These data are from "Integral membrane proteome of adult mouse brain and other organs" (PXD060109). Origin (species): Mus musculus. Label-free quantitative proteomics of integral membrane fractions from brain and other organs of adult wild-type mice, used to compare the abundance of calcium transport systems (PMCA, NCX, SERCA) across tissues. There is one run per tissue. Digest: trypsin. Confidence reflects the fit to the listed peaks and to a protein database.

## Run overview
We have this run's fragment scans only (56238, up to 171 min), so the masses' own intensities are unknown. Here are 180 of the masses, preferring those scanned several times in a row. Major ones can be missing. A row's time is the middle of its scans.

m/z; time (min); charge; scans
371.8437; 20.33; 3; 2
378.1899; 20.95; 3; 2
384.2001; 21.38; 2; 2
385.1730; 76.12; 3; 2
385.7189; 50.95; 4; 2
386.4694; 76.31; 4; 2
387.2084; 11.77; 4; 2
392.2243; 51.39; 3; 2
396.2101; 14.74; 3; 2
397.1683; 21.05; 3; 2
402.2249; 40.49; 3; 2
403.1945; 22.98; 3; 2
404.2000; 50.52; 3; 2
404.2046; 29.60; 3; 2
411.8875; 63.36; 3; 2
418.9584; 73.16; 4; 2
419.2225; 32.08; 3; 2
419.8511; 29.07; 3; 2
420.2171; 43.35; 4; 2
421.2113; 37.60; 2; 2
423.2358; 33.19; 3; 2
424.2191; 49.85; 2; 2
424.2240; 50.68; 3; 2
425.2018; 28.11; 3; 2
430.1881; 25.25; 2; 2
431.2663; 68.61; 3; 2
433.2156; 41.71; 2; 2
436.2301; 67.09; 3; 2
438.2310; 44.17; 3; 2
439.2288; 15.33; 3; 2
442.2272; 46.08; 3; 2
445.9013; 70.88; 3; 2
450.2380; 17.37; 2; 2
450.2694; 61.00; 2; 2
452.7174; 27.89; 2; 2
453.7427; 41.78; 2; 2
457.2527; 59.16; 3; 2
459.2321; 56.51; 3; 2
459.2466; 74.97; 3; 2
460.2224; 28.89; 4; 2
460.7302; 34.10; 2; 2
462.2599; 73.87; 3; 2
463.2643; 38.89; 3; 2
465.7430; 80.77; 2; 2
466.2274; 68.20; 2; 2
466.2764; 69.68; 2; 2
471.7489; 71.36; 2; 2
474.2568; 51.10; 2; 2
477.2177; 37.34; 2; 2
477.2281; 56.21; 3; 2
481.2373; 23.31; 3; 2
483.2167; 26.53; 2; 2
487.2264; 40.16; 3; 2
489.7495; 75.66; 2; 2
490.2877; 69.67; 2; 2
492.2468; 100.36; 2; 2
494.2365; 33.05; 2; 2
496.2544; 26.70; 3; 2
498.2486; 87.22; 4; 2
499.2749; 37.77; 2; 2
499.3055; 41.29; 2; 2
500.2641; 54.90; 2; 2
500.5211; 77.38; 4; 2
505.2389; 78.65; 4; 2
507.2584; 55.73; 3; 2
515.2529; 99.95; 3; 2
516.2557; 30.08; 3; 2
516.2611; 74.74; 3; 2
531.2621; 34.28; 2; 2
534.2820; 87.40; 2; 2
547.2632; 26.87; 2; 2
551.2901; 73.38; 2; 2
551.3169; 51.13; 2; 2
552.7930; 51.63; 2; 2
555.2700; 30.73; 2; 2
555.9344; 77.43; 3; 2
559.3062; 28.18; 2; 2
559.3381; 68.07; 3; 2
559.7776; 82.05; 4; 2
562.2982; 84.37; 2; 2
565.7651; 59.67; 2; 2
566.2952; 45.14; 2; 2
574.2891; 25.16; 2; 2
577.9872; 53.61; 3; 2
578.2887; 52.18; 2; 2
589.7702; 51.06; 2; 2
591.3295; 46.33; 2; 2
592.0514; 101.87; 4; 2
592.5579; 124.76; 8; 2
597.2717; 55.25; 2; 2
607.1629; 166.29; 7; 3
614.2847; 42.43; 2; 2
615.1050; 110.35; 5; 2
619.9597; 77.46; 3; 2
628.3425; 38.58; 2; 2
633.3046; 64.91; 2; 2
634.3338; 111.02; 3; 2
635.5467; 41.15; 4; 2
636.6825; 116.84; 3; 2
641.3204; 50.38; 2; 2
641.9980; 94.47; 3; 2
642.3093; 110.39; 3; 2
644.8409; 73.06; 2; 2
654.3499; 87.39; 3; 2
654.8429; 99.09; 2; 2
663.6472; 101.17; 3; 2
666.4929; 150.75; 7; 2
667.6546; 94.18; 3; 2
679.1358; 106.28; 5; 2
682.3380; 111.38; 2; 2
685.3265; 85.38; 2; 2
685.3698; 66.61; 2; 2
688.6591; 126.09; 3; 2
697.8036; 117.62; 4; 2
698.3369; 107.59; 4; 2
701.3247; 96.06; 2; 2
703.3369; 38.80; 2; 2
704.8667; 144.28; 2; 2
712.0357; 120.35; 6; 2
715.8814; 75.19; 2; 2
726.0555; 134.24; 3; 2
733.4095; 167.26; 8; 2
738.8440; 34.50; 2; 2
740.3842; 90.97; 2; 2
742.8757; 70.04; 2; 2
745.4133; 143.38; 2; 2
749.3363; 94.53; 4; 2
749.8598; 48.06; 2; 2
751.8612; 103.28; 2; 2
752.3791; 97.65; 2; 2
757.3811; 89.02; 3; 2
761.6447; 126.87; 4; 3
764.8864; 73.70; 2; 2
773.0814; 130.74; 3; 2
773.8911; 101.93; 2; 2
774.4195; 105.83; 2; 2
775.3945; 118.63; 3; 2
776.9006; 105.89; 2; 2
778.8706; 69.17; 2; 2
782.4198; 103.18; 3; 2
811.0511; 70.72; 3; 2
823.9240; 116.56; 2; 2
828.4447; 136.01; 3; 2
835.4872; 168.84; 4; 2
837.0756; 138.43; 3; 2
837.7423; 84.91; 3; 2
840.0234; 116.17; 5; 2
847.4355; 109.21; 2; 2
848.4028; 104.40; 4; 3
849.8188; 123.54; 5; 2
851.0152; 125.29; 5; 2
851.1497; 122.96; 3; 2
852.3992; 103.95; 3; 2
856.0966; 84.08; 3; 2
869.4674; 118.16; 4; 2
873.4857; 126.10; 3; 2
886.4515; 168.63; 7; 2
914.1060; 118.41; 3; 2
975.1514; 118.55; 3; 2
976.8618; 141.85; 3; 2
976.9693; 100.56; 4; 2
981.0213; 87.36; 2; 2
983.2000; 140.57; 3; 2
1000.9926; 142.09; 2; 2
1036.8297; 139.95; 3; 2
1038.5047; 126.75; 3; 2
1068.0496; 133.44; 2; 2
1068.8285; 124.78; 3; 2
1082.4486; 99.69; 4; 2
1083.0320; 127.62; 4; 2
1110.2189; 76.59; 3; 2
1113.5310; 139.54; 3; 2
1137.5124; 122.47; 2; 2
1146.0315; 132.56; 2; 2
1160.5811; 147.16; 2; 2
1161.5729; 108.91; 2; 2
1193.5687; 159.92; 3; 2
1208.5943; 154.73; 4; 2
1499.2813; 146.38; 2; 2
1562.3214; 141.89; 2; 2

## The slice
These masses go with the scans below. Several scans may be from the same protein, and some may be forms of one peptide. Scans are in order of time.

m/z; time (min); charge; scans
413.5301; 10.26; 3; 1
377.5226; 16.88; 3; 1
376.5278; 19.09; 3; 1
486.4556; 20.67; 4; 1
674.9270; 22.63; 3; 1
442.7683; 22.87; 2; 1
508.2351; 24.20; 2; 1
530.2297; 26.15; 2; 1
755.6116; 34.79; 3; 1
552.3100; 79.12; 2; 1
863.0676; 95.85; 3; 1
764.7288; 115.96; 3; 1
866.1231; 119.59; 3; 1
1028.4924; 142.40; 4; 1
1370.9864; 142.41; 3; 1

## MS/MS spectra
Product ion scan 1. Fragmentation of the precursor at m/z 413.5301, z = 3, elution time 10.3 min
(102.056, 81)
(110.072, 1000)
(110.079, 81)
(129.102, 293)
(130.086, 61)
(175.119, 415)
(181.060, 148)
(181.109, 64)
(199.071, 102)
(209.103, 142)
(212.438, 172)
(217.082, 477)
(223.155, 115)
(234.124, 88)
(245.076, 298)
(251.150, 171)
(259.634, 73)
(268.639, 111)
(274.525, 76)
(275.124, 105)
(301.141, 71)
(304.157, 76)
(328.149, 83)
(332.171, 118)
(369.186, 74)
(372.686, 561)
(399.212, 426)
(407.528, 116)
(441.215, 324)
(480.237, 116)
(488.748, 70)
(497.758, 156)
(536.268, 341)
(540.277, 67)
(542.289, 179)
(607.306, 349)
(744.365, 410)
Possible peptides: {"DELHHAHSHR": 0.99}
From: Histidine-rich calcium-binding protein (Hrc, Q9WVE4)
Peak identities: 102.056 (imm(E)), 110.072 (imm(H)), 175.119 (y1), 181.109 (int. HA-28), 209.103 (int. HA), 217.082 (a2), 223.155 (int. LH-28), 245.076 (b2), 251.150 (int. LH), 259.634 (y4-18^2), 268.639 (y4^2), 275.124 (int. HH), 304.157 (y5^2), 332.171 (y8^3), 372.686 (y6^2), 399.212 (y3), 407.528 (prec-18^3), 441.215 (y7^2), 488.748 (y8-18^2), 497.758 (y8^2), 536.268 (y4), 607.306 (y5), 744.365 (y6)

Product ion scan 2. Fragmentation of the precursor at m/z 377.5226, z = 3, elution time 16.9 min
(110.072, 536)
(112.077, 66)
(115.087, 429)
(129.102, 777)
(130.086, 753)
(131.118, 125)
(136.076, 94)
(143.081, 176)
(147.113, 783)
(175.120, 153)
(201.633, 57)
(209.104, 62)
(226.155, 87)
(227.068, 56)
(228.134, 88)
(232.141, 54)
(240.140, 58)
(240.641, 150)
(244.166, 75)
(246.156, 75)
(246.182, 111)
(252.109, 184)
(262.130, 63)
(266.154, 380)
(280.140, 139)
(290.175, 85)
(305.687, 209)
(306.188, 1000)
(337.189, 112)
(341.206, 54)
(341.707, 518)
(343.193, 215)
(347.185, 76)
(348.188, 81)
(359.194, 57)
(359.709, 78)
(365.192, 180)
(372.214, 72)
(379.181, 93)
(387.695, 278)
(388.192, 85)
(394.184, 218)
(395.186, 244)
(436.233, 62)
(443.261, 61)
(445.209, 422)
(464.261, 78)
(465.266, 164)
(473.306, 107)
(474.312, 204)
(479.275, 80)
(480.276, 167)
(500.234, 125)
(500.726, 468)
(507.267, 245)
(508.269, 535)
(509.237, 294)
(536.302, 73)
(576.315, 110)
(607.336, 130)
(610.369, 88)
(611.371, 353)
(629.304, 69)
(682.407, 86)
Possible peptides: {"LQDQDERAR": 0.99}
From: Histidine-rich calcium-binding protein (Hrc, Q9WVE4)
Peak identities: 175.120 (y1), 201.633 (y3^2), 246.156 (y2), 266.154 (y4^2), 379.181 (y6-17^2), 387.695 (y6^2), 445.209 (y7^2), 500.234 (y8-18^2), 500.726 (y8-17^2), 509.237 (y8^2), 629.304 (y5-17)
Further peaks fit a co-eluting peptide: AAHNLVK (2+, m/z 376.72): 143.081 (b2), 147.113 (y1), 246.182 (y2), 280.140 (b3), 394.184 (b4), 473.306 (y4), 507.267 (b5), 610.369 (y5)

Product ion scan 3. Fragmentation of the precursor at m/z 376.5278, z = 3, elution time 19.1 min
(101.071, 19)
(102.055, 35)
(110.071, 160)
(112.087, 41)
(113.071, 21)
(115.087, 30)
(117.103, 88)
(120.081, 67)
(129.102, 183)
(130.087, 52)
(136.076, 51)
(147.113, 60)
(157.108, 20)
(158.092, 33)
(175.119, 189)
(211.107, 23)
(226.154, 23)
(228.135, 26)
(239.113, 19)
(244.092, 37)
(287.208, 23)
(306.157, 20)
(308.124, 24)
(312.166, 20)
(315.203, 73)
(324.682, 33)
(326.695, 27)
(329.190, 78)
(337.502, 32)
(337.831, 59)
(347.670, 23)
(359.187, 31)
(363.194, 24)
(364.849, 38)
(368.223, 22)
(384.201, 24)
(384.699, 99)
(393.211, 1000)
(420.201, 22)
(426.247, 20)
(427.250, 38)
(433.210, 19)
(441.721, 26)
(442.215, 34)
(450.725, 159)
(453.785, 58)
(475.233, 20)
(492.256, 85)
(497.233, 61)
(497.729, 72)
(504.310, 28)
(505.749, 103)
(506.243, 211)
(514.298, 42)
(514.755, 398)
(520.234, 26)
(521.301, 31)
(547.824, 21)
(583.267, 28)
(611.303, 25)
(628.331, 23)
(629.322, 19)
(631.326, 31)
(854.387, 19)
Possible peptides: {"VQDHRYPGR": 0.99}
From: Histidine-rich calcium-binding protein (Hrc, Q9WVE4)
Peak identities: 101.071 (imm(Q)), 110.071 (imm(H)), 112.087 (imm(R-17)), 136.076 (imm(Y)), 157.108 (y1-18), 158.092 (y1-17), 175.119 (y1), 211.107 (b2-17), 228.135 (b2), 244.092 (int. QD), 312.166 (y3-17), 324.682 (y5^2), 329.190 (y3), 384.699 (y6-17^2), 393.211 (y6^2), 441.721 (y7-18^2), 442.215 (y7-17^2), 450.725 (y7^2), 475.233 (y4-17), 492.256 (y4), 505.749 (y8-18^2), 506.243 (y8-17^2), 514.755 (y8^2), 631.326 (y5-17)

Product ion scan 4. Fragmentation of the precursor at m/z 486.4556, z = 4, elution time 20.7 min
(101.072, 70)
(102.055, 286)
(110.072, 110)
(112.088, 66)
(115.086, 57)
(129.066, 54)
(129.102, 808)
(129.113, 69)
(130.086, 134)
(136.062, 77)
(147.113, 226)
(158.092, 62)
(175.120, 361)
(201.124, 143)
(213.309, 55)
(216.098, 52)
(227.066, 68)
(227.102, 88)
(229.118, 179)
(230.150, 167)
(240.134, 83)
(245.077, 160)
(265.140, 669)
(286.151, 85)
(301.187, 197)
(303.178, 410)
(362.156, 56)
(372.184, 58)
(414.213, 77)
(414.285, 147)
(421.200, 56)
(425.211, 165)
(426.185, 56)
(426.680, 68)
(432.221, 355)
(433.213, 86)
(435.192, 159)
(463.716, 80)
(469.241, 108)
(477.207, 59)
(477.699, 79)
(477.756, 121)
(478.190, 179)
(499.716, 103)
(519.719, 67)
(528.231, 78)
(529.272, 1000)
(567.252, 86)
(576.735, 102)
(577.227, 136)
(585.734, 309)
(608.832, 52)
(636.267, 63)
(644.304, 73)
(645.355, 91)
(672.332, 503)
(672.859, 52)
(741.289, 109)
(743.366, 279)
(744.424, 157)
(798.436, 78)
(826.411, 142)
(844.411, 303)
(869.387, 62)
Possible peptides: {"KEGDHSSQEGDEDPEQR": 0.99}
From: Histidine-rich calcium-binding protein (Hrc, Q9WVE4)
Peak identities: 101.072 (imm(Q)), 102.055 (imm(E)), 110.072 (imm(H)), 112.088 (imm(R-17)), 129.113 (imm(R)), 158.092 (y1-17), 175.120 (y1), 216.098 (int. SQ), 227.066 (int. DE-18), 227.102 (int. PE), 230.150 (a2), 240.134 (b2-18), 245.077 (int. DE), 265.140 (y4^2), 286.151 (y2-17), 303.178 (y2), 362.156 (b7-18^2), 414.213 (y3-18), 426.185 (b8-18^2), 426.680 (b8-17^2), 432.221 (y3), 435.192 (b8^2), 499.716 (b9^2), 519.719 (b10-17^2), 528.231 (b10^2), 529.272 (y4), 567.252 (b5), 576.735 (b11-18^2), 577.227 (b11-17^2), 585.734 (b11^2), 636.267 (b6-18), 644.304 (y5), 869.387 (b8)

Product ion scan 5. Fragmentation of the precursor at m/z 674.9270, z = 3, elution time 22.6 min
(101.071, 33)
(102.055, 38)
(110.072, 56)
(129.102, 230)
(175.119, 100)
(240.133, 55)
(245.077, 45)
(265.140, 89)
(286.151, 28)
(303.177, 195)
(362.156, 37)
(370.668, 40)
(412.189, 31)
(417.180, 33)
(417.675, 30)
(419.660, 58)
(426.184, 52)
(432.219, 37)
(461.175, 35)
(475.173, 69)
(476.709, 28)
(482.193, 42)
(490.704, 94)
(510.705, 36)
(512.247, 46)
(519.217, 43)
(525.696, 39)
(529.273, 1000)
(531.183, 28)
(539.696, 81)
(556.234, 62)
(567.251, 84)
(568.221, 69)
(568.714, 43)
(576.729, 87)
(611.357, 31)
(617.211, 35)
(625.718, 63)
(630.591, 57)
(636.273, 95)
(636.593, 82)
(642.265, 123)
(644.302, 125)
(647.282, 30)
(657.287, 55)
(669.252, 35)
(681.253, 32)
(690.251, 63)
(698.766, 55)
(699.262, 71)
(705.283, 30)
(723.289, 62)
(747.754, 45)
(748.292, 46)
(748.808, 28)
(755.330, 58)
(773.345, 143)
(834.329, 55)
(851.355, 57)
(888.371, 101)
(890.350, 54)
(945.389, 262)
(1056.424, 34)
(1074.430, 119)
Relative to scan 4, this peptide measures about 79.97 Da heavier. Shared peaks include that scan's b5, y1, y2, y3, y4, y4^2 and y5. Moved by the same mass, divided by the ion's charge: scan 4's b8^2 to 475.173, b9^2 to 539.696, b11^2 to 625.718.
Possible peptides: {"KEGDHS[Phospho]SQEGDEDPEQR": 0.75, "KEGDHSS[Phospho]QEGDEDPEQR": 0.25}
Localization is not certain.
From: Histidine-rich calcium-binding protein (Hrc, Q9WVE4)
Peak identities for the first candidate: 101.071 (imm(Q)), 102.055 (imm(E)), 110.072 (imm(H)), 175.119 (y1), 240.133 (b2-18), 245.077 (int. DE), 265.140 (y4^2), 286.151 (y2-17), 303.177 (y2), 362.156 (b7-98^2), 426.184 (b8-98^2), 432.219 (y3), 475.173 (b8^2), 490.704 (b9-98^2), 512.247 (y4-17), 519.217 (b10-98^2), 529.273 (y4), 531.183 (b9-17^2), 539.696 (b9^2), 567.251 (b5), 576.729 (b11-98^2), 617.211 (b11-17^2), 625.718 (b11^2), 636.273 (b6-98), 642.265 (prec-98^3), 644.302 (y5), 669.252 (prec-17^3), 698.766 (b13-98^2), 699.262 (b13-98^2 iso1), 747.754 (b13^2), 755.330 (y6-18), 773.345 (y6), 834.329 (y15-98^2), 851.355 (b8-98), 888.371 (y7), 945.389 (y8), 1056.424 (y9-18), 1074.430 (y9)

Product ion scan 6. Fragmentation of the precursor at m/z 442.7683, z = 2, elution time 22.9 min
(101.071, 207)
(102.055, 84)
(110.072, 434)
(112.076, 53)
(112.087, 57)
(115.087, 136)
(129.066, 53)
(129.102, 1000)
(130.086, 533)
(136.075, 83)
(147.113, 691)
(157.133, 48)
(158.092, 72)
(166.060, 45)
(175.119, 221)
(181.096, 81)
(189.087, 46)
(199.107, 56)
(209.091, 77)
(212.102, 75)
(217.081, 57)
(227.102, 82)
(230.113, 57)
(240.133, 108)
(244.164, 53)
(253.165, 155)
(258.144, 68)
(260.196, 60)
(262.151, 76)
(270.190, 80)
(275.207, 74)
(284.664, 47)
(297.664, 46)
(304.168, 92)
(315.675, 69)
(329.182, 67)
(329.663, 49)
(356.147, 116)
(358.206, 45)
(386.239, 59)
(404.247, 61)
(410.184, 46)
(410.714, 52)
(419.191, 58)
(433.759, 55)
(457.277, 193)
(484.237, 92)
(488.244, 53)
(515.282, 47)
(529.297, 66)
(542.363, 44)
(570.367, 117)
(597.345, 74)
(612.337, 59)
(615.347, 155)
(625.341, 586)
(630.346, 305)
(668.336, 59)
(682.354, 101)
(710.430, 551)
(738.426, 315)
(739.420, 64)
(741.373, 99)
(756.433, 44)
Possible peptides: {"LRPNSGIK": 0.95}
From: CD209 antigen-like protein B (Cd209b, Q8CJ91)
Peak identities: 112.087 (imm(R-17)), 129.102 (y1-18), 130.086 (y1-17), 147.113 (y1), 240.133 (int. SGI-18), 253.165 (b2-17), 258.144 (int. SGI), 260.196 (y2), 270.190 (b2), 284.664 (b5^2), 304.168 (b6-18^2), 386.239 (y4-18), 404.247 (y4), 433.759 (prec-18^2), 597.345 (a6), 615.347 (y6), 625.341 (b6), 710.430 (a7), 738.426 (b7)

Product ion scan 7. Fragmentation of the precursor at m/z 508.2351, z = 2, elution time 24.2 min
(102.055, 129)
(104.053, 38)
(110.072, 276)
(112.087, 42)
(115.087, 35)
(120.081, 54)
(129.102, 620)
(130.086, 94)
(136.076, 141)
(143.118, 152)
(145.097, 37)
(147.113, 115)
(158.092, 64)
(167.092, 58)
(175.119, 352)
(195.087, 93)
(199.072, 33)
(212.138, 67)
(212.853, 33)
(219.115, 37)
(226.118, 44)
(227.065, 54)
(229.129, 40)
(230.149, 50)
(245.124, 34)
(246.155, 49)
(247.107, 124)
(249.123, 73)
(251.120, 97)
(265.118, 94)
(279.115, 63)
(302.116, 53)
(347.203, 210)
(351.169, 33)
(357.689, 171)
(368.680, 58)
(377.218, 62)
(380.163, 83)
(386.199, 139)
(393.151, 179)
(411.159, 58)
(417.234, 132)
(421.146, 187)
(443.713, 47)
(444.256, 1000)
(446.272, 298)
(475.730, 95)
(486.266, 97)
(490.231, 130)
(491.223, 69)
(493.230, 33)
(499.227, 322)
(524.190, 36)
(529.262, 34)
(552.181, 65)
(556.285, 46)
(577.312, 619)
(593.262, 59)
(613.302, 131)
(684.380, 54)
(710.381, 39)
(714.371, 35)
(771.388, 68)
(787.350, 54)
Possible peptides: {"EDGHMVTAR": 0.99}
From: Mitochondrial amidoxime reducing component 2 (Mtarc2, Q922Q1)
Peak identities: 102.055 (a1), 104.053 (imm(M)), 110.072 (imm(H)), 112.087 (imm(R-17)), 158.092 (y1-17), 167.092 (int. GH-28), 175.119 (y1), 195.087 (int. GH), 227.065 (b2-18), 229.129 (y2-17), 246.155 (y2), 347.203 (y3), 357.689 (y6^2), 386.199 (y7^2), 421.146 (b4-18), 443.713 (y8^2), 446.272 (y4), 499.227 (prec-18^2), 552.181 (b5-18), 577.312 (y5), 714.371 (y6), 771.388 (y7)

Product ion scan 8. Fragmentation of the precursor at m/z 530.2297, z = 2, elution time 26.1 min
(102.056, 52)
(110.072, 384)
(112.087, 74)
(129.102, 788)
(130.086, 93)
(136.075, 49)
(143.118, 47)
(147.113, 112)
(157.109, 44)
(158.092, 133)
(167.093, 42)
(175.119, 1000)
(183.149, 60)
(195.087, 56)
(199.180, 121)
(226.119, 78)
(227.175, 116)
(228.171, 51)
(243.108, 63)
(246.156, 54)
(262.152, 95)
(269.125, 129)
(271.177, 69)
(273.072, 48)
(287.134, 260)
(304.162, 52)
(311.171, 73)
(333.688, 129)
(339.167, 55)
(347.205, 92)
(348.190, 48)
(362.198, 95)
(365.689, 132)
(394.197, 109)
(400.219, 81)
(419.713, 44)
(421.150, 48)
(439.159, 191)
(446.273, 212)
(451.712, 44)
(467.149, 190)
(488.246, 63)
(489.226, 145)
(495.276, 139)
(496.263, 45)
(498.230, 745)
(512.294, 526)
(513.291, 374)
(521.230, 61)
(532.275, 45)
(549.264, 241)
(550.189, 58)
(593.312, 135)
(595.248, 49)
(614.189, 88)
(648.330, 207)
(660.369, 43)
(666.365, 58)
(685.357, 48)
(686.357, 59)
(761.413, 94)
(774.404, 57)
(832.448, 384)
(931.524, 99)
Relative to scan 7, this peptide measures about 43.99 Da heavier. The peaks in common include scan 7's y1, y2, y3 and y4.
Possible peptides: {"[Formyl]-EDGHM[Oxidation]VTAR": 0.90}
From: Mitochondrial amidoxime reducing component 2 (Mtarc2, Q922Q1)
Peak identities: 102.056 (imm(E)), 110.072 (imm(H)), 112.087 (imm(R-17)), 157.109 (y1-18), 158.092 (y1-17), 175.119 (y1), 246.156 (y2), 273.072 (b2), 333.688 (y6-64^2), 347.205 (y3), 362.198 (y7-64^2), 365.689 (y6^2), 394.197 (y7^2), 419.713 (y8-64^2), 439.159 (a4), 446.273 (y4), 451.712 (y8^2), 467.149 (b4), 498.230 (prec-64^2), 521.230 (prec-18^2), 550.189 (b5-64), 593.312 (y5), 614.189 (b5), 666.365 (y6-64)

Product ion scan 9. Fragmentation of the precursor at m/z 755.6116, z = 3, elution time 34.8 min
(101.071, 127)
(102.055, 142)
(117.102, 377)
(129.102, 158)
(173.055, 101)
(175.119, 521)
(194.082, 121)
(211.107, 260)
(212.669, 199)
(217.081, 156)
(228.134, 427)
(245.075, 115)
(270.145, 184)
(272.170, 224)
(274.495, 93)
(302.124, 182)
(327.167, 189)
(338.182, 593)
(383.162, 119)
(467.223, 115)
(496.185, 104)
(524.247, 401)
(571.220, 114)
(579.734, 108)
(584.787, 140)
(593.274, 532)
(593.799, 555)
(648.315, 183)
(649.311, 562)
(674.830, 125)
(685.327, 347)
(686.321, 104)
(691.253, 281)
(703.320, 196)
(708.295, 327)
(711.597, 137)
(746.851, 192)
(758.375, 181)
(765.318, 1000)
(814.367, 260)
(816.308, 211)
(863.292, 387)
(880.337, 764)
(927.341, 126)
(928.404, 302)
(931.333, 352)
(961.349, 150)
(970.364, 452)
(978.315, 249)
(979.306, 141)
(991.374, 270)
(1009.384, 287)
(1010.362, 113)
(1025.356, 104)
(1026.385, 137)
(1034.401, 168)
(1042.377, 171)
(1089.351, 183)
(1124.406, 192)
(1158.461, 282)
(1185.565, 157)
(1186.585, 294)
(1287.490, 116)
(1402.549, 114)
Possible peptides: {"VQGREDENDDEDGDS[Phospho]GEYR": 0.99}
From: Histidine-rich calcium-binding protein (Hrc, Q9WVE4)
Peak identities: 101.071 (imm(Q)), 102.055 (imm(E)), 173.055 (int. DG), 175.119 (y1), 211.107 (b2-17), 217.081 (int. ED-28), 228.134 (b2), 245.075 (int. ED), 338.182 (y2), 383.162 (y7-98^2), 467.223 (y3), 524.247 (y4), 571.220 (b10-17^2), 579.734 (b10^2), 593.274 (y5-98), 685.327 (b6), 691.253 (y5), 708.295 (y6-98), 765.318 (y7-98), 814.367 (b7), 863.292 (y7), 880.337 (y8-98), 928.404 (b8), 970.364 (y17-98^2), 978.315 (y8), 1009.384 (y9-98), 1034.401 (y18-98^2), 1089.351 (y9-18), 1124.406 (y10-98), 1158.461 (b10), 1287.490 (b11), 1402.549 (b12)

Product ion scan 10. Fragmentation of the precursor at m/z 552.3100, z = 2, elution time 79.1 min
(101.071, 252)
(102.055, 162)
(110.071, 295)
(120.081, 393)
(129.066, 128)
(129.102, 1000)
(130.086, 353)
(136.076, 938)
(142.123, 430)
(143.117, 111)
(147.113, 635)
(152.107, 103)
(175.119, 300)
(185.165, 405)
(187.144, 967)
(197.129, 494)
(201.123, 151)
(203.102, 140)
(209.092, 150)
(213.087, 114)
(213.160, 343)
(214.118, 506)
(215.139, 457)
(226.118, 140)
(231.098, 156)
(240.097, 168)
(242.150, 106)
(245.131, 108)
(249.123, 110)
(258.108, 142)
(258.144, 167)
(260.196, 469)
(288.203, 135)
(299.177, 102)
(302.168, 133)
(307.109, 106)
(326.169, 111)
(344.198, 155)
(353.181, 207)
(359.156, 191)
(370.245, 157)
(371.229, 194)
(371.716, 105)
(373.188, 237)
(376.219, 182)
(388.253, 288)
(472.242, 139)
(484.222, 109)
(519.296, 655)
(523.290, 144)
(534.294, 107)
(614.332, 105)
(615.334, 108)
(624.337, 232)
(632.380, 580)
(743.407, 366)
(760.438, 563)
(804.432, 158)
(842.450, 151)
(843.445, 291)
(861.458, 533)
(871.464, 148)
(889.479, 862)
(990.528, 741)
Possible peptides: {"ITEQLMQLK": 0.99}
From: CD209 antigen-like protein B (Cd209b, Q8CJ91)
Peak identities: 101.071 (imm(Q)), 102.055 (imm(E)), 129.102 (y1-18), 130.086 (y1-17), 147.113 (y1), 187.144 (a2), 197.129 (b2-18), 203.102 (int. TE-28), 213.087 (int. TE-18), 215.139 (b2), 231.098 (int. TE), 240.097 (int. EQ-18), 242.150 (int. QL), 245.131 (int. LM), 258.108 (int. EQ), 260.196 (y2), 326.169 (b3-18), 359.156 (int. TEQ), 370.245 (y3-18), 371.229 (y3-17), 373.188 (int. QLM), 388.253 (y3), 472.242 (b4), 519.296 (y4), 632.380 (y5), 743.407 (y6-17), 760.438 (y6), 871.464 (y7-18), 889.479 (y7), 990.528 (y8)

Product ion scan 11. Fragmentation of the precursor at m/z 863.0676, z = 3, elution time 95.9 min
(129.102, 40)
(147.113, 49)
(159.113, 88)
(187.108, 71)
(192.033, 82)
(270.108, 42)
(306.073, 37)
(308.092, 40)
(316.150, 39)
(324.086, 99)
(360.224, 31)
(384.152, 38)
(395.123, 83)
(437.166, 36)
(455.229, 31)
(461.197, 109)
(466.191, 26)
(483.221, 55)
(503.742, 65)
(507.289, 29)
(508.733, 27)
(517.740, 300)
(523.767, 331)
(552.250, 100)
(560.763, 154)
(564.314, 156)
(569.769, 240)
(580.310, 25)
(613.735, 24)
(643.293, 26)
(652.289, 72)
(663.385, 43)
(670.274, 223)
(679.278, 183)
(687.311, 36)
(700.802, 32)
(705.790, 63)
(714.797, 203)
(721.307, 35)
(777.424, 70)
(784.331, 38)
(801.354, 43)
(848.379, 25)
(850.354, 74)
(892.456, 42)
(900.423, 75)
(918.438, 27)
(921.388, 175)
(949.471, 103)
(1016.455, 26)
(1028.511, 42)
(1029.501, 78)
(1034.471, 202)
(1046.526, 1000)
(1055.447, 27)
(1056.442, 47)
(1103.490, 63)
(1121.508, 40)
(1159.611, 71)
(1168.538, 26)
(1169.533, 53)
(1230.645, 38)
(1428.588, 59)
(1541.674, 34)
Possible peptides: no confident match

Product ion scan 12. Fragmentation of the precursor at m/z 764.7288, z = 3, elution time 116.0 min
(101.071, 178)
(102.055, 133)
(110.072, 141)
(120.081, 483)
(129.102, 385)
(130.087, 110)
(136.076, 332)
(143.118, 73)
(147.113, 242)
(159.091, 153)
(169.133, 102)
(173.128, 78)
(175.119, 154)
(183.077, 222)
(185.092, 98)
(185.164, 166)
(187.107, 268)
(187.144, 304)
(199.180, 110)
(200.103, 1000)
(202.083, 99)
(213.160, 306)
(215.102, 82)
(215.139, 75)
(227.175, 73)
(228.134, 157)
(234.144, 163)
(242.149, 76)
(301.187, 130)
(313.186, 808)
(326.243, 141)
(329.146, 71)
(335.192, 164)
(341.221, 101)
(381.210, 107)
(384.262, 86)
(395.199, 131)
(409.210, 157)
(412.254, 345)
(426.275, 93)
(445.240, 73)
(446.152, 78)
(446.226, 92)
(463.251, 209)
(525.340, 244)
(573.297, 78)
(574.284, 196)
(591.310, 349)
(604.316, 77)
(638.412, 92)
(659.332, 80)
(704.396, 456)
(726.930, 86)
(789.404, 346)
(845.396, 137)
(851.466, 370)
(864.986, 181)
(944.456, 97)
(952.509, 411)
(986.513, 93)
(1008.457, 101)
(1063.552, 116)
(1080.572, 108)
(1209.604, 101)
Possible peptides: {"AQLVIINSDEEQTFLQQTSK": 0.99}
From: CD209 antigen-like protein B (Cd209b, Q8CJ91)
Peak identities: 101.071 (imm(Q)), 102.055 (imm(E)), 120.081 (imm(F)), 129.102 (y1-18), 130.087 (y1-17), 147.113 (y1), 183.077 (b2-17), 185.164 (int. LV-28), 199.180 (int. II-28), 200.103 (b2), 202.083 (int. NS), 213.160 (int. LV), 227.175 (int. II), 228.134 (int. IN), 234.144 (y2), 242.149 (int. QL), 313.186 (b3), 326.243 (int. LVI), 335.192 (y3), 341.221 (int. QLV), 384.262 (a4), 412.254 (b4), 445.240 (y4-18), 446.152 (int. NSDE), 446.226 (y4-17), 463.251 (y4), 525.340 (b5), 573.297 (y5-18), 574.284 (y5-17), 591.310 (y5), 704.396 (y6), 851.466 (y7), 952.509 (y8), 1063.552 (y9-17), 1080.572 (y9), 1209.604 (y10)

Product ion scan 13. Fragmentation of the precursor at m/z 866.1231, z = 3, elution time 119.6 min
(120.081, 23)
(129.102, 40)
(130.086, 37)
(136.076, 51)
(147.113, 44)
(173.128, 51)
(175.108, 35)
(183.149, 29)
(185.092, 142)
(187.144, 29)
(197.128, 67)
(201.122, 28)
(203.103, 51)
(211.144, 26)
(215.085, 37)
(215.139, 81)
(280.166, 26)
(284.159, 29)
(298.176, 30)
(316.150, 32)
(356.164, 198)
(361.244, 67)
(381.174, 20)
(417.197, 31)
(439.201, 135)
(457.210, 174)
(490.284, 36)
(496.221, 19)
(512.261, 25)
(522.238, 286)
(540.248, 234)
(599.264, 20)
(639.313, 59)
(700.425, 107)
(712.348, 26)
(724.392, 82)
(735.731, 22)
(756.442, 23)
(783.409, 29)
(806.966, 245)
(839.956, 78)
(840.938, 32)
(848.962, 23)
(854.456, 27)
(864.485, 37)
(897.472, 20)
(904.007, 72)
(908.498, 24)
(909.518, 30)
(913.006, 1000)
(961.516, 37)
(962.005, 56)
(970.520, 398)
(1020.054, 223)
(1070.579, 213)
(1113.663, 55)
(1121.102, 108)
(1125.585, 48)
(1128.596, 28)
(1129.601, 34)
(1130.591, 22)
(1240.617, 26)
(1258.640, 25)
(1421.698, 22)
Possible peptides: {"C[Pyro-carbamidomethyl]VLTTVDPDTGIIDRKEPLETLK": 0.70}
From: Mitochondrial amidoxime reducing component 2 (Mtarc2, Q922Q1), if the peptide is right
Peak identities: 129.102 (y1-18), 130.086 (y1-17), 147.113 (y1), 173.128 (int. TV-28), 175.108 (int. TT-28), 183.149 (int. PL-28), 185.092 (int. TT-18), 187.144 (int. LT-28), 197.128 (int. LT-18), 201.122 (int. TV), 203.103 (int. TT), 211.144 (int. PL), 215.085 (a2), 215.139 (int. LT), 316.150 (int. TVD), 356.164 (b3), 361.244 (y3), 417.197 (int. TTVD), 439.201 (b4-18), 457.210 (b4), 490.284 (y4), 540.248 (b5-18), 639.313 (b6-18), 700.425 (y6), 756.442 (y13^2), 806.966 (y14^2), 864.485 (y15^2), 904.007 (y16-18^2), 913.006 (y16^2), 961.516 (y17-18^2), 962.005 (y17-17^2), 970.520 (y17^2), 1020.054 (y18^2), 1070.579 (y19^2), 1113.663 (y9), 1121.102 (y20^2)

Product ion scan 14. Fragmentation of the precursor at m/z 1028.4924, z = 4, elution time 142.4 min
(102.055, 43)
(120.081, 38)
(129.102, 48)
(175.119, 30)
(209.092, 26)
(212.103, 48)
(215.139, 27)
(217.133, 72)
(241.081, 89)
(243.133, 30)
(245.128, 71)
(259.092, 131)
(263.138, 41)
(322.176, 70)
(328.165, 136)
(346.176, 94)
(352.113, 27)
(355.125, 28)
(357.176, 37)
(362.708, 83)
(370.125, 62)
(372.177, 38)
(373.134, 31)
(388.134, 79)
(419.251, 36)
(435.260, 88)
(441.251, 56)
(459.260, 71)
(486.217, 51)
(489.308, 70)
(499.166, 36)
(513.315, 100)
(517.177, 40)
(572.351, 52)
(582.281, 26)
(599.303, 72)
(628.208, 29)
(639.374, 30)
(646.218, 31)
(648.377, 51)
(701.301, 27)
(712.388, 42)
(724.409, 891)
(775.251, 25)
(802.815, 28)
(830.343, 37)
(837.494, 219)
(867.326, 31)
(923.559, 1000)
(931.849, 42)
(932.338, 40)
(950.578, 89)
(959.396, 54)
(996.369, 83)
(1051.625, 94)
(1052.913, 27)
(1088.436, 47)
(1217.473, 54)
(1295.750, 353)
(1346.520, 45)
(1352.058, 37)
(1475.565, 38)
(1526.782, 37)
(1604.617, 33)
Possible peptides: {"KQGEEEEEEEEEEEEEILEENLLPFTIIPNPLAGR": 0.99}
From: Histidine-rich calcium-binding protein (Hrc, Q9WVE4)
Peak identities: 102.055 (imm(E)), 120.081 (b2-18^2), 175.119 (y1), 212.103 (int. PN), 215.139 (int. TI), 217.133 (int. PF-28), 241.081 (int. EE-18), 243.133 (int. EI), 245.128 (int. PF), 259.092 (int. EE), 328.165 (int. PFT-18), 346.176 (int. PFT), 355.125 (int. EEN-18), 357.176 (int. ENL), 362.708 (y7^2), 370.125 (int. EEE-18), 372.177 (int. EEI), 373.134 (int. EEN), 388.134 (int. EEE), 419.251 (y8^2), 459.260 (int. LPFT), 486.217 (int. LEEN), 513.315 (y5), 517.177 (int. EEEE), 639.374 (y12-18^2), 648.377 (y12^2), 724.409 (y7), 802.815 (b13^2), 830.343 (b7), 837.494 (y8), 867.326 (b14^2), 931.849 (b15^2), 950.578 (y9), 959.396 (b8), 996.369 (b16^2), 1051.625 (y10), 1052.913 (b17^2), 1088.436 (b9), 1217.473 (b10), 1295.750 (y12), 1346.520 (b11), 1352.058 (b22^2), 1475.565 (b12), 1604.617 (b13)

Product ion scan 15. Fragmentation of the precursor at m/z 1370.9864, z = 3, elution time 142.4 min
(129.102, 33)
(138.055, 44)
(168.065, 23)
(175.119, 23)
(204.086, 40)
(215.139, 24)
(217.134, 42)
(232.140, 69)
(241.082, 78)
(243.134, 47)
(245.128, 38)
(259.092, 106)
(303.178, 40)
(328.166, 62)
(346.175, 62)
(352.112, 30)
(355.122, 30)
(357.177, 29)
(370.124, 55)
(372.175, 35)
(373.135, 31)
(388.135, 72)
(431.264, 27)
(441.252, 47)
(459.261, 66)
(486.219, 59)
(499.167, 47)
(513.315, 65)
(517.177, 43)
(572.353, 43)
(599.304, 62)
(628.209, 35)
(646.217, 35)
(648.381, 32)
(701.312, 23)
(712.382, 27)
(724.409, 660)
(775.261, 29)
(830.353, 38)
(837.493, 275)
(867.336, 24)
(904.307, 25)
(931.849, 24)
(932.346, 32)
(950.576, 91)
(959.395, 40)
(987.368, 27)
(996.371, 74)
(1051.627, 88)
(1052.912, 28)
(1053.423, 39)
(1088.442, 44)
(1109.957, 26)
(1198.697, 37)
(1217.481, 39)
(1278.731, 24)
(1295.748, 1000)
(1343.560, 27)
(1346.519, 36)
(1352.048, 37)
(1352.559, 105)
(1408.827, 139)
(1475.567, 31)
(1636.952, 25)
Same neutral mass as scan 14, at another charge and at about the same time. The peaks in common include that scan's y1, y5, y7, y8, y9, y10, y12 and y12^2.
Possible peptides: {"KQGEEEEEEEEEEEEEILEENLLPFTIIPNPLAGR": 0.99}
From: Histidine-rich calcium-binding protein (Hrc, Q9WVE4)
Peak identities: 175.119 (y1), 215.139 (int. TI), 217.134 (int. PF-28), 232.140 (y2), 241.082 (int. EE-18), 243.134 (int. EI), 245.128 (int. PF), 259.092 (int. EE), 303.178 (y3), 328.166 (int. PFT-18), 346.175 (int. PFT), 355.122 (int. EEN-18), 357.177 (int. ENL), 370.124 (int. EEE-18), 372.175 (int. EEI), 373.135 (int. EEN), 388.135 (int. EEE), 459.261 (int. LPFT), 486.219 (int. LEEN), 513.315 (y5), 517.177 (int. EEEE), 648.381 (y12^2), 701.312 (b6), 724.409 (y7), 830.353 (b7), 837.493 (y8), 867.336 (b14^2), 931.849 (b15^2), 932.346 (b15^2 iso1), 950.576 (y9), 959.395 (b8), 987.368 (b16-18^2), 996.371 (b16^2), 1051.627 (y10), 1052.912 (b17^2), 1088.442 (b9), 1198.697 (y11), 1217.481 (b10), 1278.731 (y12-17), 1295.748 (y12), 1343.560 (b22-17^2), 1346.519 (b11), 1352.048 (b22^2), 1352.559 (b22^2 iso1), 1408.827 (y13), 1475.567 (b12)

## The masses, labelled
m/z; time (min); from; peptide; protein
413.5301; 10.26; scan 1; DELHHAHSHR; Hrc
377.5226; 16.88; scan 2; LQDQDERAR; Hrc
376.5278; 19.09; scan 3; VQDHRYPGR; Hrc
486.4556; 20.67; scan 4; KEGDHSSQEGDEDPEQR; Hrc
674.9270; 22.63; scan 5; KEGDHS[Phospho]SQEGDEDPEQR (site uncertain); Hrc
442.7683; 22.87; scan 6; LRPNSGIK; Cd209b
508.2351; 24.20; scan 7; EDGHMVTAR; Mtarc2
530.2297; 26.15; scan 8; [Formyl]-EDGHM[Oxidation]VTAR; Mtarc2
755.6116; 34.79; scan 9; VQGREDENDDEDGDS[Phospho]GEYR; Hrc
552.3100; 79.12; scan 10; ITEQLMQLK; Cd209b
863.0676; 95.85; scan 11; no label; -
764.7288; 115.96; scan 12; AQLVIINSDEEQTFLQQTSK; Cd209b
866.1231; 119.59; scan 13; C[Pyro-carbamidomethyl]VLTTVDPDTGIIDRKEPLETLK (uncertain); Mtarc2, if the peptide is right
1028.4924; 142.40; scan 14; KQGEEEEEEEEEEEEEILEENLLPFTIIPNPLAGR; Hrc
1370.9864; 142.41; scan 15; KQGEEEEEEEEEEEEEILEENLLPFTIIPNPLAGR; Hrc

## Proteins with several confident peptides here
- Scans 1, 2, 3, 4, 5, 9, 14 and 15: 6 peptides of Histidine-rich calcium-binding protein (Hrc, Q9WVE4). These scans cover residues 88-96, 205-214, 258-276, 486-494, 522-538 and 599-633 of its 738 residues.
- Scans 6, 10 and 12: 3 peptides of CD209 antigen-like protein B (Cd209b, Q8CJ91). These scans cover residues 34-41, 119-127 and 228-247 of its 325 residues.